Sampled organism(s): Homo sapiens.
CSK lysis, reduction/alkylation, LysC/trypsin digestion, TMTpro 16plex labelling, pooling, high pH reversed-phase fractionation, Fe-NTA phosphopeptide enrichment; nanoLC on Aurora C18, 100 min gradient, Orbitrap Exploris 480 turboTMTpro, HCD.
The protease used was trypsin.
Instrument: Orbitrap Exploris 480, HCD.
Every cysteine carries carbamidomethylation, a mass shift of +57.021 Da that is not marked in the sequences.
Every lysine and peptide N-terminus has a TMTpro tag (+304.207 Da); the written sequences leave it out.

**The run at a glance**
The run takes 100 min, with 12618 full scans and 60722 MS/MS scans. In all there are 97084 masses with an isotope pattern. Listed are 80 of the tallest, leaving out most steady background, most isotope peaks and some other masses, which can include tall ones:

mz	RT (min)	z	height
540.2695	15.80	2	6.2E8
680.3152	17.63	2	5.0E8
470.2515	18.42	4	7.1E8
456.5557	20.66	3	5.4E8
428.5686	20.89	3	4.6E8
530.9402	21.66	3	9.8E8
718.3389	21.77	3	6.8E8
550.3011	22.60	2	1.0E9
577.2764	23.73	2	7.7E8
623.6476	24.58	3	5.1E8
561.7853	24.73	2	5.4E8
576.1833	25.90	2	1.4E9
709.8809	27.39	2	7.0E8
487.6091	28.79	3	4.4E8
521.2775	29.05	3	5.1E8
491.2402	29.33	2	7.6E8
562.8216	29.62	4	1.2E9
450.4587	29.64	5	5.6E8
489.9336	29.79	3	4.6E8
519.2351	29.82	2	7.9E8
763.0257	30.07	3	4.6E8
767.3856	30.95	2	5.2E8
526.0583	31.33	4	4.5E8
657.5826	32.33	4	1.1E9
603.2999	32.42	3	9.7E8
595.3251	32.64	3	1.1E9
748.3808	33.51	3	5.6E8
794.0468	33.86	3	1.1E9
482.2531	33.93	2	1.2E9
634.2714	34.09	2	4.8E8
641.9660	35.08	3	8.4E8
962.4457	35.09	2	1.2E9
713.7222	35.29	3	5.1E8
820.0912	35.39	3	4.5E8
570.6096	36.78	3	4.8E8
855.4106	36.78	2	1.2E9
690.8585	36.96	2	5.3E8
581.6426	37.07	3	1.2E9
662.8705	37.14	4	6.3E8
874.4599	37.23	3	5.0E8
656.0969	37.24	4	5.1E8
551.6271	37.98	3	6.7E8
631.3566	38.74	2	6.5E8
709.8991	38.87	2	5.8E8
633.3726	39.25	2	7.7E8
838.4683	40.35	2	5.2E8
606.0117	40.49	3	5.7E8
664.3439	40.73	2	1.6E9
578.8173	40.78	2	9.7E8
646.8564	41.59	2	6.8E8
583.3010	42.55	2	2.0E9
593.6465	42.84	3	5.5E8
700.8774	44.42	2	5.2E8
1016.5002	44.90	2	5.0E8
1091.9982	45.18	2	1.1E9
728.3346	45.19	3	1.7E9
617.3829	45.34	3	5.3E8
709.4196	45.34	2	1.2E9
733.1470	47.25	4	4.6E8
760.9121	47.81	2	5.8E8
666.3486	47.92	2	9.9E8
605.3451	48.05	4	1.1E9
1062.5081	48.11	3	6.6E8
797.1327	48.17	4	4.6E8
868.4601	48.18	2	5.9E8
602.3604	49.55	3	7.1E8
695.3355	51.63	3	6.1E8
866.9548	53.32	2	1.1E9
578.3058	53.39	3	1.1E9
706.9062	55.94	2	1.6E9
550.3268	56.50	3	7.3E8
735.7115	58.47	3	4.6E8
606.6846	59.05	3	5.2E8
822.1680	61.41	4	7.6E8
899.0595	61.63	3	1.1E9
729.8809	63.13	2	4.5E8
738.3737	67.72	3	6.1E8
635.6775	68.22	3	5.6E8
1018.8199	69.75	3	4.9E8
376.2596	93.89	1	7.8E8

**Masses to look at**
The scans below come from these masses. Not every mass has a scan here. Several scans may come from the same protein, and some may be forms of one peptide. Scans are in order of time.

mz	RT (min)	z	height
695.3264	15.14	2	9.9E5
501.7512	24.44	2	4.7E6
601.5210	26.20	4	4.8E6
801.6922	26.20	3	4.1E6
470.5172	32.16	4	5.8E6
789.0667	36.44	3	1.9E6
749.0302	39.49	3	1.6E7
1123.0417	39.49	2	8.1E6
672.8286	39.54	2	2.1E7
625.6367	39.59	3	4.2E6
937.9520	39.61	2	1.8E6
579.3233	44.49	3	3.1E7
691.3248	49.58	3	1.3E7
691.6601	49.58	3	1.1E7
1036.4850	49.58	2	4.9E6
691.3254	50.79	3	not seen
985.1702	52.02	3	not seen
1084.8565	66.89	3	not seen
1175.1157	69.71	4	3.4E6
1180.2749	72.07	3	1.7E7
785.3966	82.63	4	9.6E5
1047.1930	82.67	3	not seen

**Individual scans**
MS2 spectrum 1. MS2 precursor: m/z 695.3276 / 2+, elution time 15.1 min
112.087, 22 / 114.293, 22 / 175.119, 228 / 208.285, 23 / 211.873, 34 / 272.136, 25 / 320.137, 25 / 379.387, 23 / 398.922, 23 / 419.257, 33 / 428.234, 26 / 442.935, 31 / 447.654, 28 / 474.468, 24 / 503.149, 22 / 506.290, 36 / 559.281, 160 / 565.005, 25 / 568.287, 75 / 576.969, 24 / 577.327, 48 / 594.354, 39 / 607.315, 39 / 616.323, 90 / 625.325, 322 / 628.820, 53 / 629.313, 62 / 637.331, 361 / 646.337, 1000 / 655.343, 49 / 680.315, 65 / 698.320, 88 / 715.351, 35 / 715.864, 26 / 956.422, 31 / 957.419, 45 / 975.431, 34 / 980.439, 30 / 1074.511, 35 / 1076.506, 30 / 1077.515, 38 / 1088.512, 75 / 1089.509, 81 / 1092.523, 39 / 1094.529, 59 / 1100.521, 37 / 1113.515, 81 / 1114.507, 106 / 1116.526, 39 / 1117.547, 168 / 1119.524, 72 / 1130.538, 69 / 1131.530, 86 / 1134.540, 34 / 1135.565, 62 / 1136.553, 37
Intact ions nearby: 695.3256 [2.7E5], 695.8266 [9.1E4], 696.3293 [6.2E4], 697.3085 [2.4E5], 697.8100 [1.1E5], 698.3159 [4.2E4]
Assignment: NSAS[+79.9663]AERDR (prob. 80%)
Fragment assignments:
112.087, 22 imm(R-NH3) / 114.293, 22 ? / 175.119, 228 y1 / 208.285, 23 ? / 211.873, 34 ? / 272.136, 25 y2-H2O / 320.137, 25 ? / 379.387, 23 ? / 398.922, 23 ? / 419.257, 33 b1 / 428.234, 26 y3-H2O / 442.935, 31 ? / 447.654, 28 ? / 474.468, 24 ? / 503.149, 22 ? / 506.290, 36 b2 / 559.281, 160 b8-H3PO4 2+ / 565.005, 25 ? / 568.287, 75 ? / 576.969, 24 ? / 577.327, 48 b3 / 594.354, 39 ? / 607.315, 39 ? / 616.323, 90 ? / 625.325, 322 ? / 628.820, 53 ? / 629.313, 62 ? / 637.331, 361 ? / 646.337, 1000 ? / 655.343, 49 ? / 680.315, 65 ? / 698.320, 88 ? / 715.351, 35 y6-H3PO4 / 715.864, 26 ? / 956.422, 31 ? / 957.419, 45 ? / 975.431, 34 ? / 980.439, 30 ? / 1074.511, 35 ? / 1076.506, 30 ? / 1077.515, 38 ? / 1088.512, 75 ? / 1089.509, 81 ? / 1092.523, 39 ? / 1094.529, 59 ? / 1100.521, 37 ? / 1113.515, 81 ? / 1114.507, 106 ? / 1116.526, 39 ? / 1117.547, 168 ? / 1119.524, 72 ? / 1130.538, 69 ? / 1131.530, 86 ? / 1134.540, 34 ? / 1135.565, 62 ? / 1136.553, 37 ?

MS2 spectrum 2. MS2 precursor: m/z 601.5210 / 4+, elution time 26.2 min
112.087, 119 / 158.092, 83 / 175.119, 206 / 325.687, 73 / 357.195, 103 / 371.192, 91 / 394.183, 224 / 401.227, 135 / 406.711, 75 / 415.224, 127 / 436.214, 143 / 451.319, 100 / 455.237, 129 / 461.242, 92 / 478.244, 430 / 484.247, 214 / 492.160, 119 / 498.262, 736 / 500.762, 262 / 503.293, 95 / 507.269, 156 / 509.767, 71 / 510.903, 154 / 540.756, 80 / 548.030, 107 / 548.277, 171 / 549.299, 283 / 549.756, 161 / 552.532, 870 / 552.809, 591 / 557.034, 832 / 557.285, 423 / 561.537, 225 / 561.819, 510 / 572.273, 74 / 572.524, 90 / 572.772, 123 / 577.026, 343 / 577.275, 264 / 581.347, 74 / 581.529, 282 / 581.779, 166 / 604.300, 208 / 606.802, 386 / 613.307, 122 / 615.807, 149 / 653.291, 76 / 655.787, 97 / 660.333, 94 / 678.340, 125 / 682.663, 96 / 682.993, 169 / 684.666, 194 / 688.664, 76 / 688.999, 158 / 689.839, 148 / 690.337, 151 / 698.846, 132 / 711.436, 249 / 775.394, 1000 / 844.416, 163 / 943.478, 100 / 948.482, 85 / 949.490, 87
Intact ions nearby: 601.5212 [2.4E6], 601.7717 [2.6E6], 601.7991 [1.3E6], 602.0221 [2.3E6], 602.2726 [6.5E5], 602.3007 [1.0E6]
Assignment: RHCAPS[+79.9663]PDRS[+79.9663]PELSSSR (prob. 99%)
Fragment assignments:
112.087, 119 imm(R-NH3) / 158.092, 83 y1-NH3 / 175.119, 206 y1 / 325.687, 73 ? / 357.195, 103 ? / 371.192, 91 b3-NH3 2+ / 394.183, 224 ? / 401.227, 135 ? / 406.711, 75 b4-NH3 2+ / 415.224, 127 b4 2+ / 436.214, 143 y4 / 451.319, 100 ? / 455.237, 129 b5-NH3 2+ / 461.242, 92 ? / 478.244, 430 ? / 484.247, 214 ? / 492.160, 119 ? / 498.262, 736 b6-H3PO4 2+ / 500.762, 262 y9-H3PO4 2+ / 503.293, 95 ? / 507.269, 156 ? / 509.767, 71 ? / 510.903, 154 ? / 540.756, 80 ? / 548.030, 107 ? / 548.277, 171 ? / 549.299, 283 y5 / 549.756, 161 y9 2+ / 552.532, 870 ? / 552.809, 591 ? / 557.034, 832 ? / 557.285, 423 ? / 561.537, 225 ? / 561.819, 510 ? / 572.273, 74 ? / 572.524, 90 ? / 572.772, 123 ? / 577.026, 343 precursor-H3PO4 4+ / 577.275, 264 precursor-H3PO4 4+ M+1 / 581.347, 74 b2-NH3 / 581.529, 282 ? / 581.779, 166 ? / 604.300, 208 b8-H3PO4 2+ / 606.802, 386 y11-H3PO4 2+ / 613.307, 122 ? / 615.807, 149 ? / 653.291, 76 b8 2+ / 655.787, 97 y11 2+ / 660.333, 94 y6-H2O / 678.340, 125 y6 / 682.663, 96 ? / 682.993, 169 ? / 684.666, 194 ? / 688.664, 76 ? / 688.999, 158 ? / 689.839, 148 ? / 690.337, 151 ? / 698.846, 132 ? / 711.436, 249 ? / 775.394, 1000 y7 / 844.416, 163 y8-H3PO4 / 943.478, 100 ? / 948.482, 85 ? / 949.490, 87 ?

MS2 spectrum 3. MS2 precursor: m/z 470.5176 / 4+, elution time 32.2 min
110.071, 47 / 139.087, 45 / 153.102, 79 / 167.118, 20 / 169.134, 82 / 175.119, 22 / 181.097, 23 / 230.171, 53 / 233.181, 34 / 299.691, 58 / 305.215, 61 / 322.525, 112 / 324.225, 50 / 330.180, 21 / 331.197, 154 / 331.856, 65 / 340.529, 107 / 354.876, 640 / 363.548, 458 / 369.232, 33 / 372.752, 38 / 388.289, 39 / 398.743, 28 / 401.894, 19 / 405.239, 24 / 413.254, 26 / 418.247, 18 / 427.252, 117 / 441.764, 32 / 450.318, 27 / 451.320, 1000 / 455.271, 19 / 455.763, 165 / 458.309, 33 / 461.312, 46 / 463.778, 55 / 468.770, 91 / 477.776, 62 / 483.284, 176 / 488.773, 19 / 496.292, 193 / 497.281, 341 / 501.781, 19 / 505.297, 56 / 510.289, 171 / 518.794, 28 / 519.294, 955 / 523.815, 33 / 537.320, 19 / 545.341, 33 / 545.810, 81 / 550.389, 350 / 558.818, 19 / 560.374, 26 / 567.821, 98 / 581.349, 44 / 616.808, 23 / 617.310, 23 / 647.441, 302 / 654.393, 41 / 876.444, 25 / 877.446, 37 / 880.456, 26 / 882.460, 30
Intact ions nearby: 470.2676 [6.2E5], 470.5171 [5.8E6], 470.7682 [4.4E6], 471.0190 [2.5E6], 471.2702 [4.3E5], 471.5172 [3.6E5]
Assignment: RHPTGTT[+79.9663]PPVK (prob. 75%) / RHPTGT[+79.9663]TPPVK (prob. 20%)
Fragment assignments for the first candidate:
110.071, 47 imm(H) / 139.087, 45 ? / 153.102, 79 ? / 167.118, 20 ? / 169.134, 82 ? / 175.119, 22 ? / 181.097, 23 ? / 230.171, 53 ? / 233.181, 34 ? / 299.691, 58 b2 2+ / 305.215, 61 cleaved tag / 322.525, 112 ? / 324.225, 50 y3 2+ / 330.180, 21 ? / 331.197, 154 ? / 331.856, 65 ? / 340.529, 107 ? / 354.876, 640 ? / 363.548, 458 ? / 369.232, 33 ? / 372.752, 38 y4 2+ / 388.289, 39 ? / 398.743, 28 b4 2+ / 401.894, 19 ? / 405.239, 24 ? / 413.254, 26 ? / 418.247, 18 b5-H2O 2+ / 427.252, 117 b5 2+ / 441.764, 32 ? / 450.318, 27 ? / 451.320, 1000 y1 / 455.271, 19 ? / 455.763, 165 ? / 458.309, 33 ? / 461.312, 46 b1 / 463.778, 55 ? / 468.770, 91 b6-H2O 2+ / 477.776, 62 b6 2+ / 483.284, 176 ? / 488.773, 19 ? / 496.292, 193 ? / 497.281, 341 ? / 501.781, 19 ? / 505.297, 56 ? / 510.289, 171 ? / 518.794, 28 ? / 519.294, 955 b7-H3PO4 2+ / 523.815, 33 ? / 537.320, 19 ? / 545.341, 33 ? / 545.810, 81 ? / 550.389, 350 y2 / 558.818, 19 ? / 560.374, 26 ? / 567.821, 98 b8-H3PO4 2+ / 581.349, 44 b2-NH3 / 616.808, 23 b8 2+ / 617.310, 23 b8 2+ M+1 / 647.441, 302 y3 / 654.393, 41 ? / 876.444, 25 ? / 877.446, 37 ? / 880.456, 26 ? / 882.460, 30 ?

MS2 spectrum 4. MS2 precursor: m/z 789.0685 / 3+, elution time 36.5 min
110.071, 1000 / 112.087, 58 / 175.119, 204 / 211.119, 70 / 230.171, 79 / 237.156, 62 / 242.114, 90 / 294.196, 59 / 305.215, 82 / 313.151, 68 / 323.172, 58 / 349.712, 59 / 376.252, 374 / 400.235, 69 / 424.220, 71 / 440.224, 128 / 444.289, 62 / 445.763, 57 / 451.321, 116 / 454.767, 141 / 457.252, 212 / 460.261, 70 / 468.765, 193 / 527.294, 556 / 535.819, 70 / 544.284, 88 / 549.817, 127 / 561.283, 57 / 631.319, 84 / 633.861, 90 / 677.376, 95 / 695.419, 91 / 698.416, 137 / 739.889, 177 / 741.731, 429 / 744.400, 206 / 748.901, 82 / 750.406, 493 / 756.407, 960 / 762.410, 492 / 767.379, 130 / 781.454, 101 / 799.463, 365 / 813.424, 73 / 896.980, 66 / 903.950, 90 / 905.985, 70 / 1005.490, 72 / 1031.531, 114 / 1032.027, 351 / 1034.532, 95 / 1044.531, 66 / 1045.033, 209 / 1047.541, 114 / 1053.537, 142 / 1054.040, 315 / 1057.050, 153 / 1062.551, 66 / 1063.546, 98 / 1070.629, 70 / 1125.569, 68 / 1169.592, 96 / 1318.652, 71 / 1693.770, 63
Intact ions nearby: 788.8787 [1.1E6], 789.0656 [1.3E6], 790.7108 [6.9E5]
Assignment: RPPGPTTSPASTS[+79.9663]LSSPGQR (prob. 95%)
Fragment assignments:
110.071, 1000 ? / 112.087, 58 imm(R-NH3) / 175.119, 204 y1 / 211.119, 70 ? / 230.171, 79 ? / 237.156, 62 ? / 242.114, 90 int(SPG) / 294.196, 59 ? / 305.215, 82 cleaved tag / 313.151, 68 ? / 323.172, 58 ? / 349.712, 59 ? / 376.252, 374 ? / 400.235, 69 ? / 424.220, 71 ? / 440.224, 128 y4-NH3 / 444.289, 62 ? / 445.763, 57 ? / 451.321, 116 ? / 454.767, 141 ? / 457.252, 212 y4 / 460.261, 70 ? / 468.765, 193 ? / 527.294, 556 ? / 535.819, 70 ? / 544.284, 88 y5 / 549.817, 127 b8 2+ / 561.283, 57 ? / 631.319, 84 y6 / 633.861, 90 b10 2+ / 677.376, 95 b11 2+ / 695.419, 91 b4-NH3 / 698.416, 137 ? / 739.889, 177 ? / 741.731, 429 ? / 744.400, 206 y7 / 748.901, 82 ? / 750.406, 493 ? / 756.407, 960 precursor-H3PO4 3+ / 762.410, 492 b13-H3PO4 2+ / 767.379, 130 ? / 781.454, 101 ? / 799.463, 365 ? / 813.424, 73 y8-H3PO4 / 896.980, 66 ? / 903.950, 90 y19-H3PO4 2+ / 905.985, 70 b16-H3PO4 2+ / 1005.490, 72 ? / 1031.531, 114 ? / 1032.027, 351 ? / 1034.532, 95 ? / 1044.531, 66 ? / 1045.033, 209 ? / 1047.541, 114 ? / 1053.537, 142 ? / 1054.040, 315 ? / 1057.050, 153 ? / 1062.551, 66 ? / 1063.546, 98 ? / 1070.629, 70 ? / 1125.569, 68 ? / 1169.592, 96 y12-H3PO4 / 1318.652, 71 ? / 1693.770, 63 ?

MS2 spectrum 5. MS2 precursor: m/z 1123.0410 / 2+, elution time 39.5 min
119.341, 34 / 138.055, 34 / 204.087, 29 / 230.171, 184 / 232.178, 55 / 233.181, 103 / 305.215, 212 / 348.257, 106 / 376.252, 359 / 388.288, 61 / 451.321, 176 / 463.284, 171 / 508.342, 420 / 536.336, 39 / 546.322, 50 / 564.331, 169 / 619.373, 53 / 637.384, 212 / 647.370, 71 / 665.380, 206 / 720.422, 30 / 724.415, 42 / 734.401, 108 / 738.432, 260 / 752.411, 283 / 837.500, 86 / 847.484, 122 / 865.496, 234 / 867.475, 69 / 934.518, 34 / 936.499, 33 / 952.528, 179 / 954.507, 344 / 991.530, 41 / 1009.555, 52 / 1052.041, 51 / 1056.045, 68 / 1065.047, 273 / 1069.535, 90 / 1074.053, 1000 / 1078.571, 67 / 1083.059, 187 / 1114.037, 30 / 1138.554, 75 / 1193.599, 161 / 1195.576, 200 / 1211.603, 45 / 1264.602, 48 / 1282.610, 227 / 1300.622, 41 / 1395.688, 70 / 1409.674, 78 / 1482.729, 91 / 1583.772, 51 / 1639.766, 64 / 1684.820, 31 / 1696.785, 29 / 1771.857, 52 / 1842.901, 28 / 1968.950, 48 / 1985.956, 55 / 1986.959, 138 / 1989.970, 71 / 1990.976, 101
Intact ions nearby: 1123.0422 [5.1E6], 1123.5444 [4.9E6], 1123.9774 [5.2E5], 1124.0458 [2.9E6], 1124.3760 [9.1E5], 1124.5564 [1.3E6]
Assignment: ASTTSLSGS[+79.9663]DSETEGK (prob. 99%)
Fragment assignments:
119.341, 34 ? / 138.055, 34 ? / 204.087, 29 ? / 230.171, 184 ? / 232.178, 55 ? / 233.181, 103 ? / 305.215, 212 cleaved tag / 348.257, 106 a1 / 376.252, 359 b1 / 388.288, 61 ? / 451.321, 176 y1 / 463.284, 171 b2 / 508.342, 420 y2 / 536.336, 39 a3 / 546.322, 50 b3-H2O / 564.331, 169 b3 / 619.373, 53 y3-H2O / 637.384, 212 y3 / 647.370, 71 b4-H2O / 665.380, 206 b4 / 720.422, 30 y4-H2O / 724.415, 42 a5 / 734.401, 108 b5-H2O / 738.432, 260 y4 / 752.411, 283 b5 / 837.500, 86 a6 / 847.484, 122 b6-H2O / 865.496, 234 b6 / 867.475, 69 y5 / 934.518, 34 b7-H2O / 936.499, 33 y6-H2O / 952.528, 179 b7 / 954.507, 344 y6 / 991.530, 41 b8-H2O / 1009.555, 52 b8 / 1052.041, 51 ? / 1056.045, 68 ? / 1065.047, 273 ? / 1069.535, 90 y7 / 1074.053, 1000 precursor-H3PO4 2+ / 1078.571, 67 b9-H3PO4 / 1083.059, 187 ? / 1114.037, 30 precursor-H2O 2+ / 1138.554, 75 y8-H3PO4 / 1193.599, 161 b10-H3PO4 / 1195.576, 200 y9-H3PO4 / 1211.603, 45 ? / 1264.602, 48 ? / 1282.610, 227 y10-H3PO4 / 1300.622, 41 ? / 1395.688, 70 y11-H3PO4 / 1409.674, 78 b12-H3PO4 / 1482.729, 91 y12-H3PO4 / 1583.772, 51 y13-H3PO4 / 1639.766, 64 b14-H3PO4 / 1684.820, 31 y14-H3PO4 / 1696.785, 29 b15-H3PO4 / 1771.857, 52 y15-H3PO4 / 1842.901, 28 ? / 1968.950, 48 ? / 1985.956, 55 ? / 1986.959, 138 ? / 1989.970, 71 ? / 1990.976, 101 ?

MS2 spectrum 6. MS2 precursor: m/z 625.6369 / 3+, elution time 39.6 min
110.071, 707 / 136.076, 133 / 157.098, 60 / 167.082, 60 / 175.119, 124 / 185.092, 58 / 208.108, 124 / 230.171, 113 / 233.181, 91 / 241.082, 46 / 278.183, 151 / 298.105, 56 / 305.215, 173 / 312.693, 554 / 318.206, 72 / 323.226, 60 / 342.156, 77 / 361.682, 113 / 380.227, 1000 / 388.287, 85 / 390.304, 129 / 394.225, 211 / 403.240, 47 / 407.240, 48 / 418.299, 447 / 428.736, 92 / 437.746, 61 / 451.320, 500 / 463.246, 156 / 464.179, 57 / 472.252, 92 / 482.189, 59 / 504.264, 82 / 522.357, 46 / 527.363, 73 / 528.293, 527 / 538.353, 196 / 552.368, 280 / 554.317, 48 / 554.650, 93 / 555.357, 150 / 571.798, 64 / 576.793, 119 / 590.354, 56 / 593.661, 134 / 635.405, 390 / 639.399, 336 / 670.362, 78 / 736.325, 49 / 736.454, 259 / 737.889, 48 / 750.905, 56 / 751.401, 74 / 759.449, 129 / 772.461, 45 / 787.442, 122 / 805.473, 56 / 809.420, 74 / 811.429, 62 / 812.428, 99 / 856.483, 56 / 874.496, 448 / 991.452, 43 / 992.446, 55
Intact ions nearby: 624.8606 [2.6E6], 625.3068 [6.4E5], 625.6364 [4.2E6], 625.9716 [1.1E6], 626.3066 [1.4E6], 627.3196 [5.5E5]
Assignment: LHS[+79.9663]YSS[+79.9663]PSTK (prob. 98%)
Fragment assignments:
110.071, 707 imm(H) / 136.076, 133 imm(Y) / 157.098, 60 int(PS-CO) / 167.082, 60 int(PS-H2O) / 175.119, 124 ? / 185.092, 58 int(PS) / 208.108, 124 ? / 230.171, 113 ? / 233.181, 91 ? / 241.082, 46 ? / 278.183, 151 b2 2+ / 298.105, 56 ? / 305.215, 173 cleaved tag / 312.693, 554 b3-H3PO4 2+ / 318.206, 72 ? / 323.226, 60 ? / 342.156, 77 ? / 361.682, 113 b3 2+ / 380.227, 1000 ? / 388.287, 85 ? / 390.304, 129 a1 / 394.225, 211 b4-H3PO4 2+ / 403.240, 47 y5-H3PO4 2+ / 407.240, 48 ? / 418.299, 447 b1 / 428.736, 92 ? / 437.746, 61 b5-H3PO4 2+ / 451.320, 500 y1 / 463.246, 156 ? / 464.179, 57 ? / 472.252, 92 ? / 482.189, 59 ? / 504.264, 82 ? / 522.357, 46 ? / 527.363, 73 a2 / 528.293, 527 y7-H3PO4 2+ / 538.353, 196 ? / 552.368, 280 y2 / 554.317, 48 ? / 554.650, 93 ? / 555.357, 150 b2 / 571.798, 64 ? / 576.793, 119 ? / 590.354, 56 ? / 593.661, 134 ? / 635.405, 390 ? / 639.399, 336 y3 / 670.362, 78 ? / 736.325, 49 ? / 736.454, 259 y4 / 737.889, 48 ? / 750.905, 56 ? / 751.401, 74 ? / 759.449, 129 ? / 772.461, 45 ? / 787.442, 122 b4-H3PO4 / 805.473, 56 y5-H3PO4 / 809.420, 74 ? / 811.429, 62 ? / 812.428, 99 ? / 856.483, 56 ? / 874.496, 448 ? / 991.452, 43 ? / 992.446, 55 ?

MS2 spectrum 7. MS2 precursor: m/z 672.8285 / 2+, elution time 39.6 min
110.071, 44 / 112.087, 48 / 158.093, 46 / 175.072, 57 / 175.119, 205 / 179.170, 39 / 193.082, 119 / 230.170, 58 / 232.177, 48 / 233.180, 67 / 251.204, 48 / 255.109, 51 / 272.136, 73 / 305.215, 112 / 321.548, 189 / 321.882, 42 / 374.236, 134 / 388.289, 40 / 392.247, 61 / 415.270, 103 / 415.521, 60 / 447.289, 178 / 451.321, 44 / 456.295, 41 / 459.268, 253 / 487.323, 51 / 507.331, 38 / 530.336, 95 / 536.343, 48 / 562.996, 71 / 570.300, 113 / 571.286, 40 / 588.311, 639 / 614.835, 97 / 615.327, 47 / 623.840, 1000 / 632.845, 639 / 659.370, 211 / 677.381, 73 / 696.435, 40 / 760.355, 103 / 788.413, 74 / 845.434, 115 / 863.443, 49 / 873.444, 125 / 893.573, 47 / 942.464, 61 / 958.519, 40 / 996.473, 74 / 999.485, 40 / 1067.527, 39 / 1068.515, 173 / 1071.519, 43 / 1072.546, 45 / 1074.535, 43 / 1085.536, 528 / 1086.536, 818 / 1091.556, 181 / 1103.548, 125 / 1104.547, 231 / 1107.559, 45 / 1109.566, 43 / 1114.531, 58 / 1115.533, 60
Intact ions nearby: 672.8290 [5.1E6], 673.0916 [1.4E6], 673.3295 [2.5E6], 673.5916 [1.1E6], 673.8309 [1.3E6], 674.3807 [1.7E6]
Assignment: S[+79.9663]LGDEGLNR (prob. 99%)
Fragment assignments:
110.071, 44 ? / 112.087, 48 imm(R-NH3) / 158.093, 46 y1-NH3 / 175.072, 57 ? / 175.119, 205 y1 / 179.170, 39 ? / 193.082, 119 ? / 230.170, 58 ? / 232.177, 48 ? / 233.180, 67 ? / 251.204, 48 ? / 255.109, 51 ? / 272.136, 73 y2-NH3 / 305.215, 112 cleaved tag / 321.548, 189 ? / 321.882, 42 ? / 374.236, 134 ? / 388.289, 40 ? / 392.247, 61 ? / 415.270, 103 ? / 415.521, 60 ? / 447.289, 178 ? / 451.321, 44 ? / 456.295, 41 ? / 459.268, 253 y4 / 487.323, 51 b2-H3PO4 / 507.331, 38 ? / 530.336, 95 ? / 536.343, 48 ? / 562.996, 71 ? / 570.300, 113 y5-H2O / 571.286, 40 y5-NH3 / 588.311, 639 y5 / 614.835, 97 ? / 615.327, 47 ? / 623.840, 1000 precursor-H3PO4 2+ / 632.845, 639 ? / 659.370, 211 b4-H3PO4 / 677.381, 73 ? / 696.435, 40 ? / 760.355, 103 y7 / 788.413, 74 b5-H3PO4 / 845.434, 115 b6-H3PO4 / 863.443, 49 ? / 873.444, 125 y8 / 893.573, 47 ? / 942.464, 61 ? / 958.519, 40 b7-H3PO4 / 996.473, 74 ? / 999.485, 40 ? / 1067.527, 39 ? / 1068.515, 173 ? / 1071.519, 43 ? / 1072.546, 45 ? / 1074.535, 43 ? / 1085.536, 528 ? / 1086.536, 818 ? / 1091.556, 181 ? / 1103.548, 125 ? / 1104.547, 231 ? / 1107.559, 45 ? / 1109.566, 43 ? / 1114.531, 58 ? / 1115.533, 60 ?

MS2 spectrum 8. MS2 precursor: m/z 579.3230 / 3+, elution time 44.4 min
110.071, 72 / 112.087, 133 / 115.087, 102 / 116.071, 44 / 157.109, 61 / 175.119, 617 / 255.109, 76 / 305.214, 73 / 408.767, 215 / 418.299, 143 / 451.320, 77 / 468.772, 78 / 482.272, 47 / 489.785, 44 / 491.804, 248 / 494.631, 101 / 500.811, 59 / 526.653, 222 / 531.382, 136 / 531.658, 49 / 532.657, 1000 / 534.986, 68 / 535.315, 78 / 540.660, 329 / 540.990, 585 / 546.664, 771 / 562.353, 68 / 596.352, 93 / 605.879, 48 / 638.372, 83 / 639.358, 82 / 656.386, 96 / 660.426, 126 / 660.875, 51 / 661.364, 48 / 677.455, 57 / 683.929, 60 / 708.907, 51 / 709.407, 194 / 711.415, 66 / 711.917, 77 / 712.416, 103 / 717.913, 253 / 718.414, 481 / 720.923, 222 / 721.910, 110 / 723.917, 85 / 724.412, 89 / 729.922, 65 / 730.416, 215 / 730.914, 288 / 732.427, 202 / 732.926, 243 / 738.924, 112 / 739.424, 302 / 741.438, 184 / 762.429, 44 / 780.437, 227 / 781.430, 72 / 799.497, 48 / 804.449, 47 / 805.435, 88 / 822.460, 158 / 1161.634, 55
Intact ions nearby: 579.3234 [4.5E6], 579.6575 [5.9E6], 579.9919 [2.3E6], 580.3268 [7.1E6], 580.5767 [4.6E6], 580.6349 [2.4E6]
Assignment: LLERPS[+79.9663]PIRDR (prob. 99%)
Fragment assignments:
110.071, 72 ? / 112.087, 133 imm(R-NH3) / 115.087, 102 ? / 116.071, 44 ? / 157.109, 61 y1-H2O / 175.119, 617 y1 / 255.109, 76 ? / 305.214, 73 cleaved tag / 408.767, 215 b4 2+ / 418.299, 143 b1 / 451.320, 77 ? / 468.772, 78 ? / 482.272, 47 int(PIRD) / 489.785, 44 y8-H3PO4 2+ / 491.804, 248 b6-H3PO4 2+ / 494.631, 101 ? / 500.811, 59 ? / 526.653, 222 ? / 531.382, 136 b2 / 531.658, 49 ? / 532.657, 1000 ? / 534.986, 68 ? / 535.315, 78 ? / 540.660, 329 ? / 540.990, 585 ? / 546.664, 771 precursor-H3PO4 3+ / 562.353, 68 ? / 596.352, 93 ? / 605.879, 48 ? / 638.372, 83 y5-H2O / 639.358, 82 y5-NH3 / 656.386, 96 y5 / 660.426, 126 b3 / 660.875, 51 ? / 661.364, 48 ? / 677.455, 57 ? / 683.929, 60 ? / 708.907, 51 ? / 709.407, 194 ? / 711.415, 66 ? / 711.917, 77 ? / 712.416, 103 ? / 717.913, 253 ? / 718.414, 481 ? / 720.923, 222 ? / 721.910, 110 ? / 723.917, 85 b9 2+ / 724.412, 89 ? / 729.922, 65 ? / 730.416, 215 ? / 730.914, 288 ? / 732.427, 202 ? / 732.926, 243 ? / 738.924, 112 ? / 739.424, 302 ? / 741.438, 184 ? / 762.429, 44 ? / 780.437, 227 ? / 781.430, 72 b10 2+ / 799.497, 48 b4-NH3 / 804.449, 47 ? / 805.435, 88 ? / 822.460, 158 y7-H3PO4 / 1161.634, 55 ?

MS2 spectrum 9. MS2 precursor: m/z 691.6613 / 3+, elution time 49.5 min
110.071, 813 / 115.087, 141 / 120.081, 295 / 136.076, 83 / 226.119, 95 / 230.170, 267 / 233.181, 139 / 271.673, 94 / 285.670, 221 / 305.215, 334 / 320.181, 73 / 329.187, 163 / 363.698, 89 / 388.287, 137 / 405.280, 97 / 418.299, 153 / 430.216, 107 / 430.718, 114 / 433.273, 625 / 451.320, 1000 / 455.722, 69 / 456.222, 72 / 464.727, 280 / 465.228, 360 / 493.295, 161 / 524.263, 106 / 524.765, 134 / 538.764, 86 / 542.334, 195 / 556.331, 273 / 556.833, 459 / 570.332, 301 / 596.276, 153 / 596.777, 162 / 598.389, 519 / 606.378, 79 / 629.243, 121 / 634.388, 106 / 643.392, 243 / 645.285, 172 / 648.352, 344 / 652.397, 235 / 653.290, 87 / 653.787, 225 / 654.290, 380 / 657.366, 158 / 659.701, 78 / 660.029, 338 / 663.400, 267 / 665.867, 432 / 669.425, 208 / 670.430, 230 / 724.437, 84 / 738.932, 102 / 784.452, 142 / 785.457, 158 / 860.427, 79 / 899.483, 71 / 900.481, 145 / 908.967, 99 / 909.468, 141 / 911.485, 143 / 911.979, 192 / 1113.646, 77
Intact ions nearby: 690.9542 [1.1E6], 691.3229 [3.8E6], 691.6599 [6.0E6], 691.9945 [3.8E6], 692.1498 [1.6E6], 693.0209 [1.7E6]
Assignment: QHSS[+79.9663]DSFDDAFK picked at isotope +1 (prob. 50%) / QHSSDS[+79.9663]FDDAFK picked at isotope +1 (prob. 45%)
Fragment assignments for the first candidate:
110.071, 813 imm(H) / 115.087, 141 ? / 120.081, 295 imm(F) / 136.076, 83 ? / 226.119, 95 ? / 230.170, 267 ? / 233.181, 139 ? / 271.673, 94 ? / 285.670, 221 b2 2+ / 305.215, 334 cleaved tag / 320.181, 73 b3-H2O 2+ / 329.187, 163 b3 2+ / 363.698, 89 b4-H3PO4 2+ / 388.287, 137 ? / 405.280, 97 a1 / 418.299, 153 ? / 430.216, 107 ? / 430.718, 114 ? / 433.273, 625 b1 / 451.320, 1000 y1 / 455.722, 69 ? / 456.222, 72 ? / 464.727, 280 b6-H3PO4 2+ / 465.228, 360 b6-H3PO4 2+ M+1 / 493.295, 161 ? / 524.263, 106 ? / 524.765, 134 ? / 538.764, 86 ? / 542.334, 195 a2 / 556.331, 273 ? / 556.833, 459 ? / 570.332, 301 b2 / 596.276, 153 ? / 596.777, 162 ? / 598.389, 519 y2 / 606.378, 79 ? / 629.243, 121 ? / 634.388, 106 ? / 643.392, 243 ? / 645.285, 172 ? / 648.352, 344 ? / 652.397, 235 y3-NH3 / 653.290, 87 b9-H3PO4 2+ / 653.787, 225 b9-H3PO4 2+ M+1 / 654.290, 380 ? / 657.366, 158 b3 / 659.701, 78 ? / 660.029, 338 ? / 663.400, 267 ? / 665.867, 432 ? / 669.425, 208 y3 / 670.430, 230 y3 M+1 / 724.437, 84 ? / 738.932, 102 ? / 784.452, 142 y4 / 785.457, 158 y4 M+1 / 860.427, 79 ? / 899.483, 71 y5 / 900.481, 145 y5 M+1 / 908.967, 99 ? / 909.468, 141 ? / 911.485, 143 ? / 911.979, 192 ? / 1113.646, 77 ?

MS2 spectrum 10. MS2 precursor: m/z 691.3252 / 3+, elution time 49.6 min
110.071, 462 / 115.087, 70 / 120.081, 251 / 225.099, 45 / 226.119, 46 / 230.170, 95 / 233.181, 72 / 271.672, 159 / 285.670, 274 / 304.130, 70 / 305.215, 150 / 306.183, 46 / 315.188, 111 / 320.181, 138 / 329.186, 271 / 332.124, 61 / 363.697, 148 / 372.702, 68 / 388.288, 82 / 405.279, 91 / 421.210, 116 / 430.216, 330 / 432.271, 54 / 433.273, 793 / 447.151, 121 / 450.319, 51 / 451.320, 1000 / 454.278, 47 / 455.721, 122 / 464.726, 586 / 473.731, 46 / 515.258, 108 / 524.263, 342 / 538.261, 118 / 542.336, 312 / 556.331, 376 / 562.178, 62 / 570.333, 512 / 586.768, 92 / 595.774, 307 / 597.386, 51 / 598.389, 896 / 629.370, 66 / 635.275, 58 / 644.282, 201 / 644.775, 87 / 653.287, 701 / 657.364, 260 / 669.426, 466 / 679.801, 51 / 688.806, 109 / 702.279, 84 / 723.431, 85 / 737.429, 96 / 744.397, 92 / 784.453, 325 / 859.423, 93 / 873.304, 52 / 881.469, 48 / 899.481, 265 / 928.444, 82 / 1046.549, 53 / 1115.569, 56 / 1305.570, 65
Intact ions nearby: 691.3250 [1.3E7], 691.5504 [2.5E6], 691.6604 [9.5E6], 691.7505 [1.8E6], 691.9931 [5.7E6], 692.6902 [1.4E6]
Assignment: QHSSDS[+79.9663]FDDAFK (prob. 99%)
Fragment assignments:
110.071, 462 imm(H) / 115.087, 70 ? / 120.081, 251 imm(F) / 225.099, 45 int(HS) / 226.119, 46 ? / 230.170, 95 ? / 233.181, 72 ? / 271.672, 159 ? / 285.670, 274 b2 2+ / 304.130, 70 ? / 305.215, 150 cleaved tag / 306.183, 46 ? / 315.188, 111 ? / 320.181, 138 b3-H2O 2+ / 329.186, 271 b3 2+ / 332.124, 61 ? / 363.697, 148 b4-H2O 2+ / 372.702, 68 b4 2+ / 388.288, 82 ? / 405.279, 91 a1 / 421.210, 116 b5-H2O 2+ / 430.216, 330 b5 2+ / 432.271, 54 ? / 433.273, 793 b1 / 447.151, 121 ? / 450.319, 51 ? / 451.320, 1000 y1 / 454.278, 47 ? / 455.721, 122 ? / 464.726, 586 b6-H3PO4 2+ / 473.731, 46 ? / 515.258, 108 ? / 524.263, 342 ? / 538.261, 118 b7-H3PO4 2+ / 542.336, 312 a2 / 556.331, 376 ? / 562.178, 62 ? / 570.333, 512 b2 / 586.768, 92 ? / 595.774, 307 b8-H3PO4 2+ / 597.386, 51 ? / 598.389, 896 y2 / 629.370, 66 a3 / 635.275, 58 ? / 644.282, 201 ? / 644.775, 87 ? / 653.287, 701 b9-H3PO4 2+ / 657.364, 260 b3 / 669.426, 466 y3 / 679.801, 51 ? / 688.806, 109 b10-H3PO4 2+ / 702.279, 84 b9 2+ / 723.431, 85 ? / 737.429, 96 ? / 744.397, 92 b4 / 784.453, 325 y4 / 859.423, 93 b5 / 873.304, 52 ? / 881.469, 48 y5-H2O / 899.481, 265 y5 / 928.444, 82 b6-H3PO4 / 1046.549, 53 y6 / 1115.569, 56 y7-H3PO4 / 1305.570, 65 b9-H3PO4

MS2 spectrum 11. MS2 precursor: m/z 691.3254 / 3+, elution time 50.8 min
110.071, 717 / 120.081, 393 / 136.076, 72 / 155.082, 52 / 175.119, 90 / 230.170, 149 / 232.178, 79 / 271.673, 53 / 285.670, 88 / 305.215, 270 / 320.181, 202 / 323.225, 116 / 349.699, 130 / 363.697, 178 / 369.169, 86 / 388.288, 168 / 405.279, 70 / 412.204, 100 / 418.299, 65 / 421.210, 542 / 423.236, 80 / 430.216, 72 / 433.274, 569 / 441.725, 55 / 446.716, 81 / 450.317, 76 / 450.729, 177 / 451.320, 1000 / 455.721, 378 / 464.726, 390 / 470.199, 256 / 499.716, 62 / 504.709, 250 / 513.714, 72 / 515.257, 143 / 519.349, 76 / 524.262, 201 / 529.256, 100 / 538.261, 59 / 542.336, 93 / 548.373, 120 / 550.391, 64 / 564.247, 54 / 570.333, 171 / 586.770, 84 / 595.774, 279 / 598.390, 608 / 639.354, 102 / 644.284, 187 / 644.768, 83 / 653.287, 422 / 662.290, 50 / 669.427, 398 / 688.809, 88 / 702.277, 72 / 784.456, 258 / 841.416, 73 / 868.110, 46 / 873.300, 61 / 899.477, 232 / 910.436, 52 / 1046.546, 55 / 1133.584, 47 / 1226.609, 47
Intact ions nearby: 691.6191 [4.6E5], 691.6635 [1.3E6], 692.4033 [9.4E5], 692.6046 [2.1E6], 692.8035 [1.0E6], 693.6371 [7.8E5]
Same precursor as scan 10. A modification may sit on another residue here, which would move the fragments between the two sites. Recurring here: that scan's b2 2+, b9 2+, y1, y2, y3, y4, y5 and y6.
Assignment: QHS[+79.9663]SDSFDDAFK (prob. 98%)
Fragment assignments:
110.071, 717 imm(H) / 120.081, 393 imm(F) / 136.076, 72 ? / 155.082, 52 ? / 175.119, 90 ? / 230.170, 149 ? / 232.178, 79 ? / 271.673, 53 ? / 285.670, 88 b2 2+ / 305.215, 270 cleaved tag / 320.181, 202 b3-H3PO4 2+ / 323.225, 116 ? / 349.699, 130 ? / 363.697, 178 b4-H3PO4 2+ / 369.169, 86 b3 2+ / 388.288, 168 ? / 405.279, 70 a1 / 412.204, 100 ? / 418.299, 65 ? / 421.210, 542 b5-H3PO4 2+ / 423.236, 80 ? / 430.216, 72 ? / 433.274, 569 b1 / 441.725, 55 ? / 446.716, 81 ? / 450.317, 76 ? / 450.729, 177 ? / 451.320, 1000 y1 / 455.721, 378 ? / 464.726, 390 b6-H3PO4 2+ / 470.199, 256 b5 2+ / 499.716, 62 ? / 504.709, 250 b6-H2O 2+ / 513.714, 72 b6 2+ / 515.257, 143 ? / 519.349, 76 ? / 524.262, 201 ? / 529.256, 100 ? / 538.261, 59 b7-H3PO4 2+ / 542.336, 93 a2 / 548.373, 120 ? / 550.391, 64 ? / 564.247, 54 ? / 570.333, 171 b2 / 586.770, 84 ? / 595.774, 279 b8-H3PO4 2+ / 598.390, 608 y2 / 639.354, 102 b3-H3PO4 / 644.284, 187 ? / 644.768, 83 b8 2+ / 653.287, 422 b9-H3PO4 2+ / 662.290, 50 ? / 669.427, 398 y3 / 688.809, 88 b10-H3PO4 2+ / 702.277, 72 b9 2+ / 784.456, 258 y4 / 841.416, 73 b5-H3PO4 / 868.110, 46 ? / 873.300, 61 ? / 899.477, 232 y5 / 910.436, 52 ? / 1046.546, 55 y6 / 1133.584, 47 y7 / 1226.609, 47 ?

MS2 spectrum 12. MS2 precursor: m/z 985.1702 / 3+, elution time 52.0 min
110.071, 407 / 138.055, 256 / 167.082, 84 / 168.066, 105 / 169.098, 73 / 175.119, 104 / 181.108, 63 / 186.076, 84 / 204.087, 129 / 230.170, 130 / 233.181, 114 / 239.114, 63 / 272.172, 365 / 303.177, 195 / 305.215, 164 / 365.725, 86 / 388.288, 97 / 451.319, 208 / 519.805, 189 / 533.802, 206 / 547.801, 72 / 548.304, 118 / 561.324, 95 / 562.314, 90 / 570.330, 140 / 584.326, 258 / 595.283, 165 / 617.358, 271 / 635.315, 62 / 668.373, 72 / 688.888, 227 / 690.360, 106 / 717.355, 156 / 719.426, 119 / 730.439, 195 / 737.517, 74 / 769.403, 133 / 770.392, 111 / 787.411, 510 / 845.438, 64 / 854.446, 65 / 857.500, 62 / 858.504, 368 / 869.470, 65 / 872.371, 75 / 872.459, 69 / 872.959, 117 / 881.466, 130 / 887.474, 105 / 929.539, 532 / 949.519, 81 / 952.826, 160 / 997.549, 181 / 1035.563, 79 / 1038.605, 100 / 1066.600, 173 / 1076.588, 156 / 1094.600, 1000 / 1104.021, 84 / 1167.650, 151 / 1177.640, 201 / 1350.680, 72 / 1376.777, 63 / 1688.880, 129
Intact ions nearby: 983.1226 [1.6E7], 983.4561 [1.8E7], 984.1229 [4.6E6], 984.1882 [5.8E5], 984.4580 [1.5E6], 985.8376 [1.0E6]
Assignment: PSQLQAHTPASQQT[+79.9663]PPLPPYASPR (prob. 98%)
Fragment assignments:
110.071, 407 imm(H) / 138.055, 256 ? / 167.082, 84 ? / 168.066, 105 ? / 169.098, 73 int(PA) / 175.119, 104 y1 / 181.108, 63 ? / 186.076, 84 ? / 204.087, 129 ? / 230.170, 130 ? / 233.181, 114 ? / 239.114, 63 int(HT) / 272.172, 365 y2 / 303.177, 195 ? / 305.215, 164 cleaved tag / 365.725, 86 ? / 388.288, 97 ? / 451.319, 208 ? / 519.805, 189 ? / 533.802, 206 b7 2+ / 547.801, 72 y10 2+ / 548.304, 118 ? / 561.324, 95 ? / 562.314, 90 ? / 570.330, 140 ? / 584.326, 258 b8 2+ / 595.283, 165 ? / 617.358, 271 b3 / 635.315, 62 ? / 668.373, 72 b10 2+ / 688.888, 227 ? / 690.360, 106 y6 / 717.355, 156 ? / 719.426, 119 ? / 730.439, 195 b4 / 737.517, 74 ? / 769.403, 133 y7-H2O / 770.392, 111 y7-NH3 / 787.411, 510 y7 / 845.438, 64 ? / 854.446, 65 ? / 857.500, 62 ? / 858.504, 368 b5 / 869.470, 65 ? / 872.371, 75 ? / 872.459, 69 ? / 872.959, 117 ? / 881.466, 130 b14-H3PO4 2+ / 887.474, 105 ? / 929.539, 532 b6 / 949.519, 81 ? / 952.826, 160 ? / 997.549, 181 y9 / 1035.563, 79 ? / 1038.605, 100 a7 / 1066.600, 173 b7 / 1076.588, 156 y10-H2O / 1094.600, 1000 y10 / 1104.021, 84 y20-NH3 2+ / 1167.650, 151 b8 / 1177.640, 201 y11-H3PO4 / 1350.680, 72 ? / 1376.777, 63 ? / 1688.880, 129 y16-H3PO4

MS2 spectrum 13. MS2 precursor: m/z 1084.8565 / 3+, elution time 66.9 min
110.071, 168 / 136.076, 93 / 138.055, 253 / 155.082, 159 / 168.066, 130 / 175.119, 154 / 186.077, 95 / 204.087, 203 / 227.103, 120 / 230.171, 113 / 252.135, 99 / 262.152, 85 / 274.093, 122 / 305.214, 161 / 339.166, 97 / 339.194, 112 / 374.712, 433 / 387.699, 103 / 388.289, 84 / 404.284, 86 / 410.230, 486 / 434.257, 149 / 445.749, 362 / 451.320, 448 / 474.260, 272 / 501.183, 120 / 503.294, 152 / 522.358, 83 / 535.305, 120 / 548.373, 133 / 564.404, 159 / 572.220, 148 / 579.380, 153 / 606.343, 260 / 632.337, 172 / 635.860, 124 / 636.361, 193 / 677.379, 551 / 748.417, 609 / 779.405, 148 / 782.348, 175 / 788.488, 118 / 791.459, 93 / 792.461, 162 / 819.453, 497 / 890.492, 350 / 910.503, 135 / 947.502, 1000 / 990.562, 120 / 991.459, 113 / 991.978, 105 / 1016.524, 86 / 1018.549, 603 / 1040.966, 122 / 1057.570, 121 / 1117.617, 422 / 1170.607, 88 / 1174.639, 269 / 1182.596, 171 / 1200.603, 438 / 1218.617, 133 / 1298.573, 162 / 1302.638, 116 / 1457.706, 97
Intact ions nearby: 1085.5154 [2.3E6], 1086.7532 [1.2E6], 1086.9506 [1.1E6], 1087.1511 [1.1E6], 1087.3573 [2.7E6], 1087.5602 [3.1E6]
Assignment: VAELALS[+79.9663]LS[+79.9663]STSDDEPPSSVSHGAK (prob. 25%) / VAELALS[+79.9663]LSS[+79.9663]TSDDEPPSSVSHGAK (prob. 25%) / VAELALS[+79.9663]LSSTS[+79.9663]DDEPPSSVSHGAK (prob. 20%) / VAELALS[+79.9663]LSST[+79.9663]SDDEPPSSVSHGAK (prob. 10%)
Fragment assignments for the first candidate:
110.071, 168 imm(H) / 136.076, 93 ? / 138.055, 253 ? / 155.082, 159 ? / 168.066, 130 ? / 175.119, 154 ? / 186.077, 95 ? / 204.087, 203 ? / 227.103, 120 ? / 230.171, 113 ? / 252.135, 99 ? / 262.152, 85 ? / 274.093, 122 ? / 305.214, 161 cleaved tag / 339.166, 97 ? / 339.194, 112 ? / 374.712, 433 ? / 387.699, 103 ? / 388.289, 84 ? / 404.284, 86 b1 / 410.230, 486 ? / 434.257, 149 ? / 445.749, 362 ? / 451.320, 448 y1 / 474.260, 272 ? / 501.183, 120 ? / 503.294, 152 ? / 522.358, 83 y2 / 535.305, 120 ? / 548.373, 133 ? / 564.404, 159 ? / 572.220, 148 ? / 579.380, 153 y3 / 606.343, 260 ? / 632.337, 172 ? / 635.860, 124 y10 2+ / 636.361, 193 y10 2+ M+1 / 677.379, 551 ? / 748.417, 609 ? / 779.405, 148 ? / 782.348, 175 ? / 788.488, 118 b5 / 791.459, 93 ? / 792.461, 162 ? / 819.453, 497 ? / 890.492, 350 ? / 910.503, 135 ? / 947.502, 1000 ? / 990.562, 120 ? / 991.459, 113 ? / 991.978, 105 ? / 1016.524, 86 ? / 1018.549, 603 ? / 1040.966, 122 ? / 1057.570, 121 ? / 1117.617, 422 ? / 1170.607, 88 ? / 1174.639, 269 ? / 1182.596, 171 ? / 1200.603, 438 ? / 1218.617, 133 ? / 1298.573, 162 ? / 1302.638, 116 ? / 1457.706, 97 ?

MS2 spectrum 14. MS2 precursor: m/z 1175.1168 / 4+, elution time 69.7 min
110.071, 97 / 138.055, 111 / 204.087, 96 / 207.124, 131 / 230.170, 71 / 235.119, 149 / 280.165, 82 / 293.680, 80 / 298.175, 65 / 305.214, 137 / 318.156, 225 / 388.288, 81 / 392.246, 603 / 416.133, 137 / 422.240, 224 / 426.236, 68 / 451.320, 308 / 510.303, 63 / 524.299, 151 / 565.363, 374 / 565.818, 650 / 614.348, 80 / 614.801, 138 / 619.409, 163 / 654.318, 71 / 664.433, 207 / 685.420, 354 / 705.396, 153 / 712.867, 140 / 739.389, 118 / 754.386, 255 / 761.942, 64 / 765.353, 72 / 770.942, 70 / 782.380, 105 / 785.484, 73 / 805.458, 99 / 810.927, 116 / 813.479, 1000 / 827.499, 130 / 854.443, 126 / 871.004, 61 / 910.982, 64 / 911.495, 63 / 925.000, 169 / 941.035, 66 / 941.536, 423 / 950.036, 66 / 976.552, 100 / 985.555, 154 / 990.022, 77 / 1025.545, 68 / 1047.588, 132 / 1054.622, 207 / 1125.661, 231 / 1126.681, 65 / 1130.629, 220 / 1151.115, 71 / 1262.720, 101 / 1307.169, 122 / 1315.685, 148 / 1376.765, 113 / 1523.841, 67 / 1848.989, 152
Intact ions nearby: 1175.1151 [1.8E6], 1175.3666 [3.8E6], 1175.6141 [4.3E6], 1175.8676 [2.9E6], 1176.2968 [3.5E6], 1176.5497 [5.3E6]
Assignment: SPPVQPHT[+79.9663]PVTISLGTAPSLQNNQPVEFNHAINYVNK (prob. 99%)
Fragment assignments:
110.071, 97 imm(H) / 138.055, 111 ? / 204.087, 96 ? / 207.124, 131 int(PH-CO) / 230.170, 71 ? / 235.119, 149 int(PH) / 280.165, 82 int(PVT-H2O) / 293.680, 80 ? / 298.175, 65 int(PVT) / 305.214, 137 cleaved tag / 318.156, 225 ? / 388.288, 81 ? / 392.246, 603 b1 / 416.133, 137 int(PHT[+79.9663]) / 422.240, 224 int(PPVQ) / 426.236, 68 int(PSLQ) / 451.320, 308 y1 / 510.303, 63 ? / 524.299, 151 b7 2+ / 565.363, 374 y2 / 565.818, 650 b8-H3PO4 2+ / 614.348, 80 b9-H3PO4 2+ / 614.801, 138 b8 2+ / 619.409, 163 ? / 654.318, 71 int(PSLQNN) / 664.433, 207 y3 / 685.420, 354 b4 / 705.396, 153 ? / 712.867, 140 b10 2+ / 739.389, 118 ? / 754.386, 255 b11-H2O 2+ / 761.942, 64 ? / 765.353, 72 ? / 770.942, 70 b12-H3PO4 2+ / 782.380, 105 ? / 785.484, 73 a5 / 805.458, 99 ? / 810.927, 116 b12-H2O 2+ / 813.479, 1000 b5 / 827.499, 130 y4 / 854.443, 126 b13-H2O 2+ / 871.004, 61 b14-H3PO4 2+ / 910.982, 64 b14-H2O 2+ / 911.495, 63 ? / 925.000, 169 y13 2+ / 941.035, 66 ? / 941.536, 423 y5 / 950.036, 66 b16-H3PO4 2+ / 976.552, 100 ? / 985.555, 154 b17-H3PO4 2+ / 990.022, 77 b16-H2O 2+ / 1025.545, 68 b17-H2O 2+ / 1047.588, 132 b7 / 1054.622, 207 y6 / 1125.661, 231 y7 / 1126.681, 65 ? / 1130.629, 220 b8-H3PO4 / 1151.115, 71 ? / 1262.720, 101 y8 / 1307.169, 122 y20-NH3 2+ / 1315.685, 148 y20 2+ / 1376.765, 113 y9 / 1523.841, 67 y10 / 1848.989, 152 y13

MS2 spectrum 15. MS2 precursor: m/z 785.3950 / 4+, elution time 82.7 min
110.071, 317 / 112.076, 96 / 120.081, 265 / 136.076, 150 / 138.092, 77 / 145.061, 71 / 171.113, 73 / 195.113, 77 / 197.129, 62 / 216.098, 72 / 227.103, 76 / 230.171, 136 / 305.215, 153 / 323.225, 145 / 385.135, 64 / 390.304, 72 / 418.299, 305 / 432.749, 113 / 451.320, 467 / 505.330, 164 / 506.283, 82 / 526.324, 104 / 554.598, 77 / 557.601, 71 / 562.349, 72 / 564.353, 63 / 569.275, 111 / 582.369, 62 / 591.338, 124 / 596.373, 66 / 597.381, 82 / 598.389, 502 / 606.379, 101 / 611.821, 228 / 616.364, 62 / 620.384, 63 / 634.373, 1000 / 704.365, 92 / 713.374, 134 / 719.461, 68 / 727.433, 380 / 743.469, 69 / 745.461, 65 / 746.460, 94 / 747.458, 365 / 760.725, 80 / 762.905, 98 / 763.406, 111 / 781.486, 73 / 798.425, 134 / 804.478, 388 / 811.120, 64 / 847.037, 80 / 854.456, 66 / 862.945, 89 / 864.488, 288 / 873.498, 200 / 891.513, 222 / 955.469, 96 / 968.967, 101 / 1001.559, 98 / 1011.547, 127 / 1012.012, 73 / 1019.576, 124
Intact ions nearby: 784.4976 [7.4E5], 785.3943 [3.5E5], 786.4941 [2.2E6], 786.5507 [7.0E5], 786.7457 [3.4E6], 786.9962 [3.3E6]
Assignment: ISELGSQLS[+79.9663]DEAVEDGLFHEFK (prob. 99%)
Fragment assignments:
110.071, 317 imm(H) / 112.076, 96 ? / 120.081, 265 imm(F) / 136.076, 150 ? / 138.092, 77 ? / 145.061, 71 int(GS) / 171.113, 73 int(LG) / 195.113, 77 ? / 197.129, 62 ? / 216.098, 72 int(SQ) / 227.103, 76 ? / 230.171, 136 ? / 305.215, 153 cleaved tag / 323.225, 145 ? / 385.135, 64 ? / 390.304, 72 a1 / 418.299, 305 b1 / 432.749, 113 y4 2+ / 451.320, 467 y1 / 505.330, 164 b2 / 506.283, 82 y5 2+ / 526.324, 104 ? / 554.598, 77 ? / 557.601, 71 ? / 562.349, 72 ? / 564.353, 63 ? / 569.275, 111 ? / 582.369, 62 ? / 591.338, 124 y7 2+ / 596.373, 66 ? / 597.381, 82 ? / 598.389, 502 y2 / 606.379, 101 a3 / 611.821, 228 ? / 616.364, 62 b3-H2O / 620.384, 63 ? / 634.373, 1000 b3 / 704.365, 92 y9-H2O 2+ / 713.374, 134 y9 2+ / 719.461, 68 a4 / 727.433, 380 y3 / 743.469, 69 ? / 745.461, 65 ? / 746.460, 94 ? / 747.458, 365 b4 / 760.725, 80 ? / 762.905, 98 y10 2+ / 763.406, 111 y10 2+ M+1 / 781.486, 73 ? / 798.425, 134 y11 2+ / 804.478, 388 b5 / 811.120, 64 ? / 847.037, 80 ? / 854.456, 66 ? / 862.945, 89 y12 2+ / 864.488, 288 y4 / 873.498, 200 b6-H2O / 891.513, 222 b6 / 955.469, 96 ? / 968.967, 101 ? / 1001.559, 98 b7-H2O / 1011.547, 127 ? / 1012.012, 73 ? / 1019.576, 124 b7

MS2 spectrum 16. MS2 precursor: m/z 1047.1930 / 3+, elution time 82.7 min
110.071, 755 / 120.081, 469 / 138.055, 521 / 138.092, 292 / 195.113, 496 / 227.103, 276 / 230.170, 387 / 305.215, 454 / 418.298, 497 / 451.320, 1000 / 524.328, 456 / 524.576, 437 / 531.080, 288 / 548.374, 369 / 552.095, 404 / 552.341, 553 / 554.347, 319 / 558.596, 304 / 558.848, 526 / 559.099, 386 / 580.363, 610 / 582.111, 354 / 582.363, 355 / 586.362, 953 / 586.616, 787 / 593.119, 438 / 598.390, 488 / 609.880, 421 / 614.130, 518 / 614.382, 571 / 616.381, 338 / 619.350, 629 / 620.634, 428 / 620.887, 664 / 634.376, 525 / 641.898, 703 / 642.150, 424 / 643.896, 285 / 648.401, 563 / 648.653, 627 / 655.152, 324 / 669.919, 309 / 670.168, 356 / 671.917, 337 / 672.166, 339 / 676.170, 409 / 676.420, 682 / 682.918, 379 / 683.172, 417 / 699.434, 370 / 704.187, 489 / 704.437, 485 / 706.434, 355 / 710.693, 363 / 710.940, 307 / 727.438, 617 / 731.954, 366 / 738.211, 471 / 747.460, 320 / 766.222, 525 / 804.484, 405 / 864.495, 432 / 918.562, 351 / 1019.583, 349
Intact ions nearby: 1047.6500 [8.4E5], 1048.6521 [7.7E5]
Assignment: ISELGSQLS[+79.9663]DEAVEDGLFHEFK picked at isotope +1 (prob. 55%) / ISELGS[+79.9663]QLSDEAVEDGLFHEFK picked at isotope +1 (prob. 30%)
Fragment assignments for the first candidate:
110.071, 755 imm(H) / 120.081, 469 imm(F) / 138.055, 521 ? / 138.092, 292 ? / 195.113, 496 ? / 227.103, 276 ? / 230.170, 387 ? / 305.215, 454 cleaved tag / 418.298, 497 b1 / 451.320, 1000 y1 / 524.328, 456 ? / 524.576, 437 ? / 531.080, 288 ? / 548.374, 369 ? / 552.095, 404 ? / 552.341, 553 ? / 554.347, 319 ? / 558.596, 304 ? / 558.848, 526 ? / 559.099, 386 ? / 580.363, 610 ? / 582.111, 354 ? / 582.363, 355 ? / 586.362, 953 ? / 586.616, 787 ? / 593.119, 438 ? / 598.390, 488 y2 / 609.880, 421 ? / 614.130, 518 ? / 614.382, 571 ? / 616.381, 338 ? / 619.350, 629 ? / 620.634, 428 ? / 620.887, 664 ? / 634.376, 525 b3 / 641.898, 703 ? / 642.150, 424 ? / 643.896, 285 ? / 648.401, 563 ? / 648.653, 627 ? / 655.152, 324 ? / 669.919, 309 ? / 670.168, 356 ? / 671.917, 337 ? / 672.166, 339 ? / 676.170, 409 ? / 676.420, 682 ? / 682.918, 379 ? / 683.172, 417 ? / 699.434, 370 ? / 704.187, 489 ? / 704.437, 485 ? / 706.434, 355 ? / 710.693, 363 ? / 710.940, 307 ? / 727.438, 617 y3 / 731.954, 366 ? / 738.211, 471 ? / 747.460, 320 b4 / 766.222, 525 ? / 804.484, 405 b5 / 864.495, 432 y4 / 918.562, 351 ? / 1019.583, 349 b7

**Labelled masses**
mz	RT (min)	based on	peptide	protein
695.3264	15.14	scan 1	NSAS[+79.9663]AERDR (uncertain)	RBM15, if the peptide is right
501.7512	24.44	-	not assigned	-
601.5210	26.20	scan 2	RHCAPS[+79.9663]PDRS[+79.9663]PELSSSR	RBM15
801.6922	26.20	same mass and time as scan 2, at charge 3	RHCAPS[+79.9663]PDRS[+79.9663]PELSSSR	RBM15
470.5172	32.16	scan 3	RHPTGTT[+79.9663]PPVK (site uncertain)	SIN3A
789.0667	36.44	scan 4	RPPGPTTSPASTS[+79.9663]LSSPGQR	PLCB3
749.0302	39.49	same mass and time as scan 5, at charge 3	ASTTSLSGS[+79.9663]DSETEGK	CMTR1
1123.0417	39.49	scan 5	ASTTSLSGS[+79.9663]DSETEGK	CMTR1
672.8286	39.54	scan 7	S[+79.9663]LGDEGLNR	PLCB3
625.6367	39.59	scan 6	LHS[+79.9663]YSS[+79.9663]PSTK	RBM15
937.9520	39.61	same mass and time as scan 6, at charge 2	LHS[+79.9663]YSS[+79.9663]PSTK	RBM15
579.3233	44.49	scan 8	LLERPS[+79.9663]PIRDR	RBM15
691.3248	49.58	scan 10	QHSSDS[+79.9663]FDDAFK	CMTR1
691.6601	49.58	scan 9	QHSS[+79.9663]DSFDDAFK picked at isotope +1 (site uncertain)	CMTR1
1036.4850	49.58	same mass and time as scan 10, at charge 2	QHSSDS[+79.9663]FDDAFK	CMTR1
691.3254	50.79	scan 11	QHS[+79.9663]SDSFDDAFK	CMTR1
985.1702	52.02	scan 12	PSQLQAHTPASQQT[+79.9663]PPLPPYASPR	SIN3A
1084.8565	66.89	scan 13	VAELALS[+79.9663]LS[+79.9663]STSDDEPPSSVSHGAK (only a guess)	CMTR1, if the peptide is right
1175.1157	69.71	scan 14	SPPVQPHT[+79.9663]PVTISLGTAPSLQNNQPVEFNHAINYVNK	SIN3A
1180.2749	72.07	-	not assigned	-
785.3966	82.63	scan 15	ISELGSQLS[+79.9663]DEAVEDGLFHEFK	RBM15
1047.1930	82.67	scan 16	ISELGSQLS[+79.9663]DEAVEDGLFHEFK picked at isotope +1 (site uncertain)	RBM15

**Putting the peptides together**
- Scans 2, 6, 8, 15 and 16: 4 peptides of RNA-binding protein 15 (RBM15, Q96T37). These scans cover residues 123-132, 174-195, 665-681 and 695-705 of its 977 residues. Scan 1 may belong here too.
- Scans 3, 12 and 14: 3 peptides of Paired amphipathic helix protein Sin3a (SIN3A, Q96ST3). These scans cover residues 253-313 and 429-439 of its 1273 residues.
- Scans 4 and 7: 2 peptides of 1-phosphatidylinositol 4,5-bisphosphate phosphodiesterase beta-3 (PLCB3, Q01970). These scans cover residues 537-545 and 919-938 of its 1234 residues.
- Scans 5, 9, 10 and 11: 2 peptides of Cap-specific mRNA (nucleoside-2'-O-)-methyltransferase 1 (CMTR1, Q8N1G2). These scans cover residues 45-72 of its 835 residues. Scan 13 may belong here too.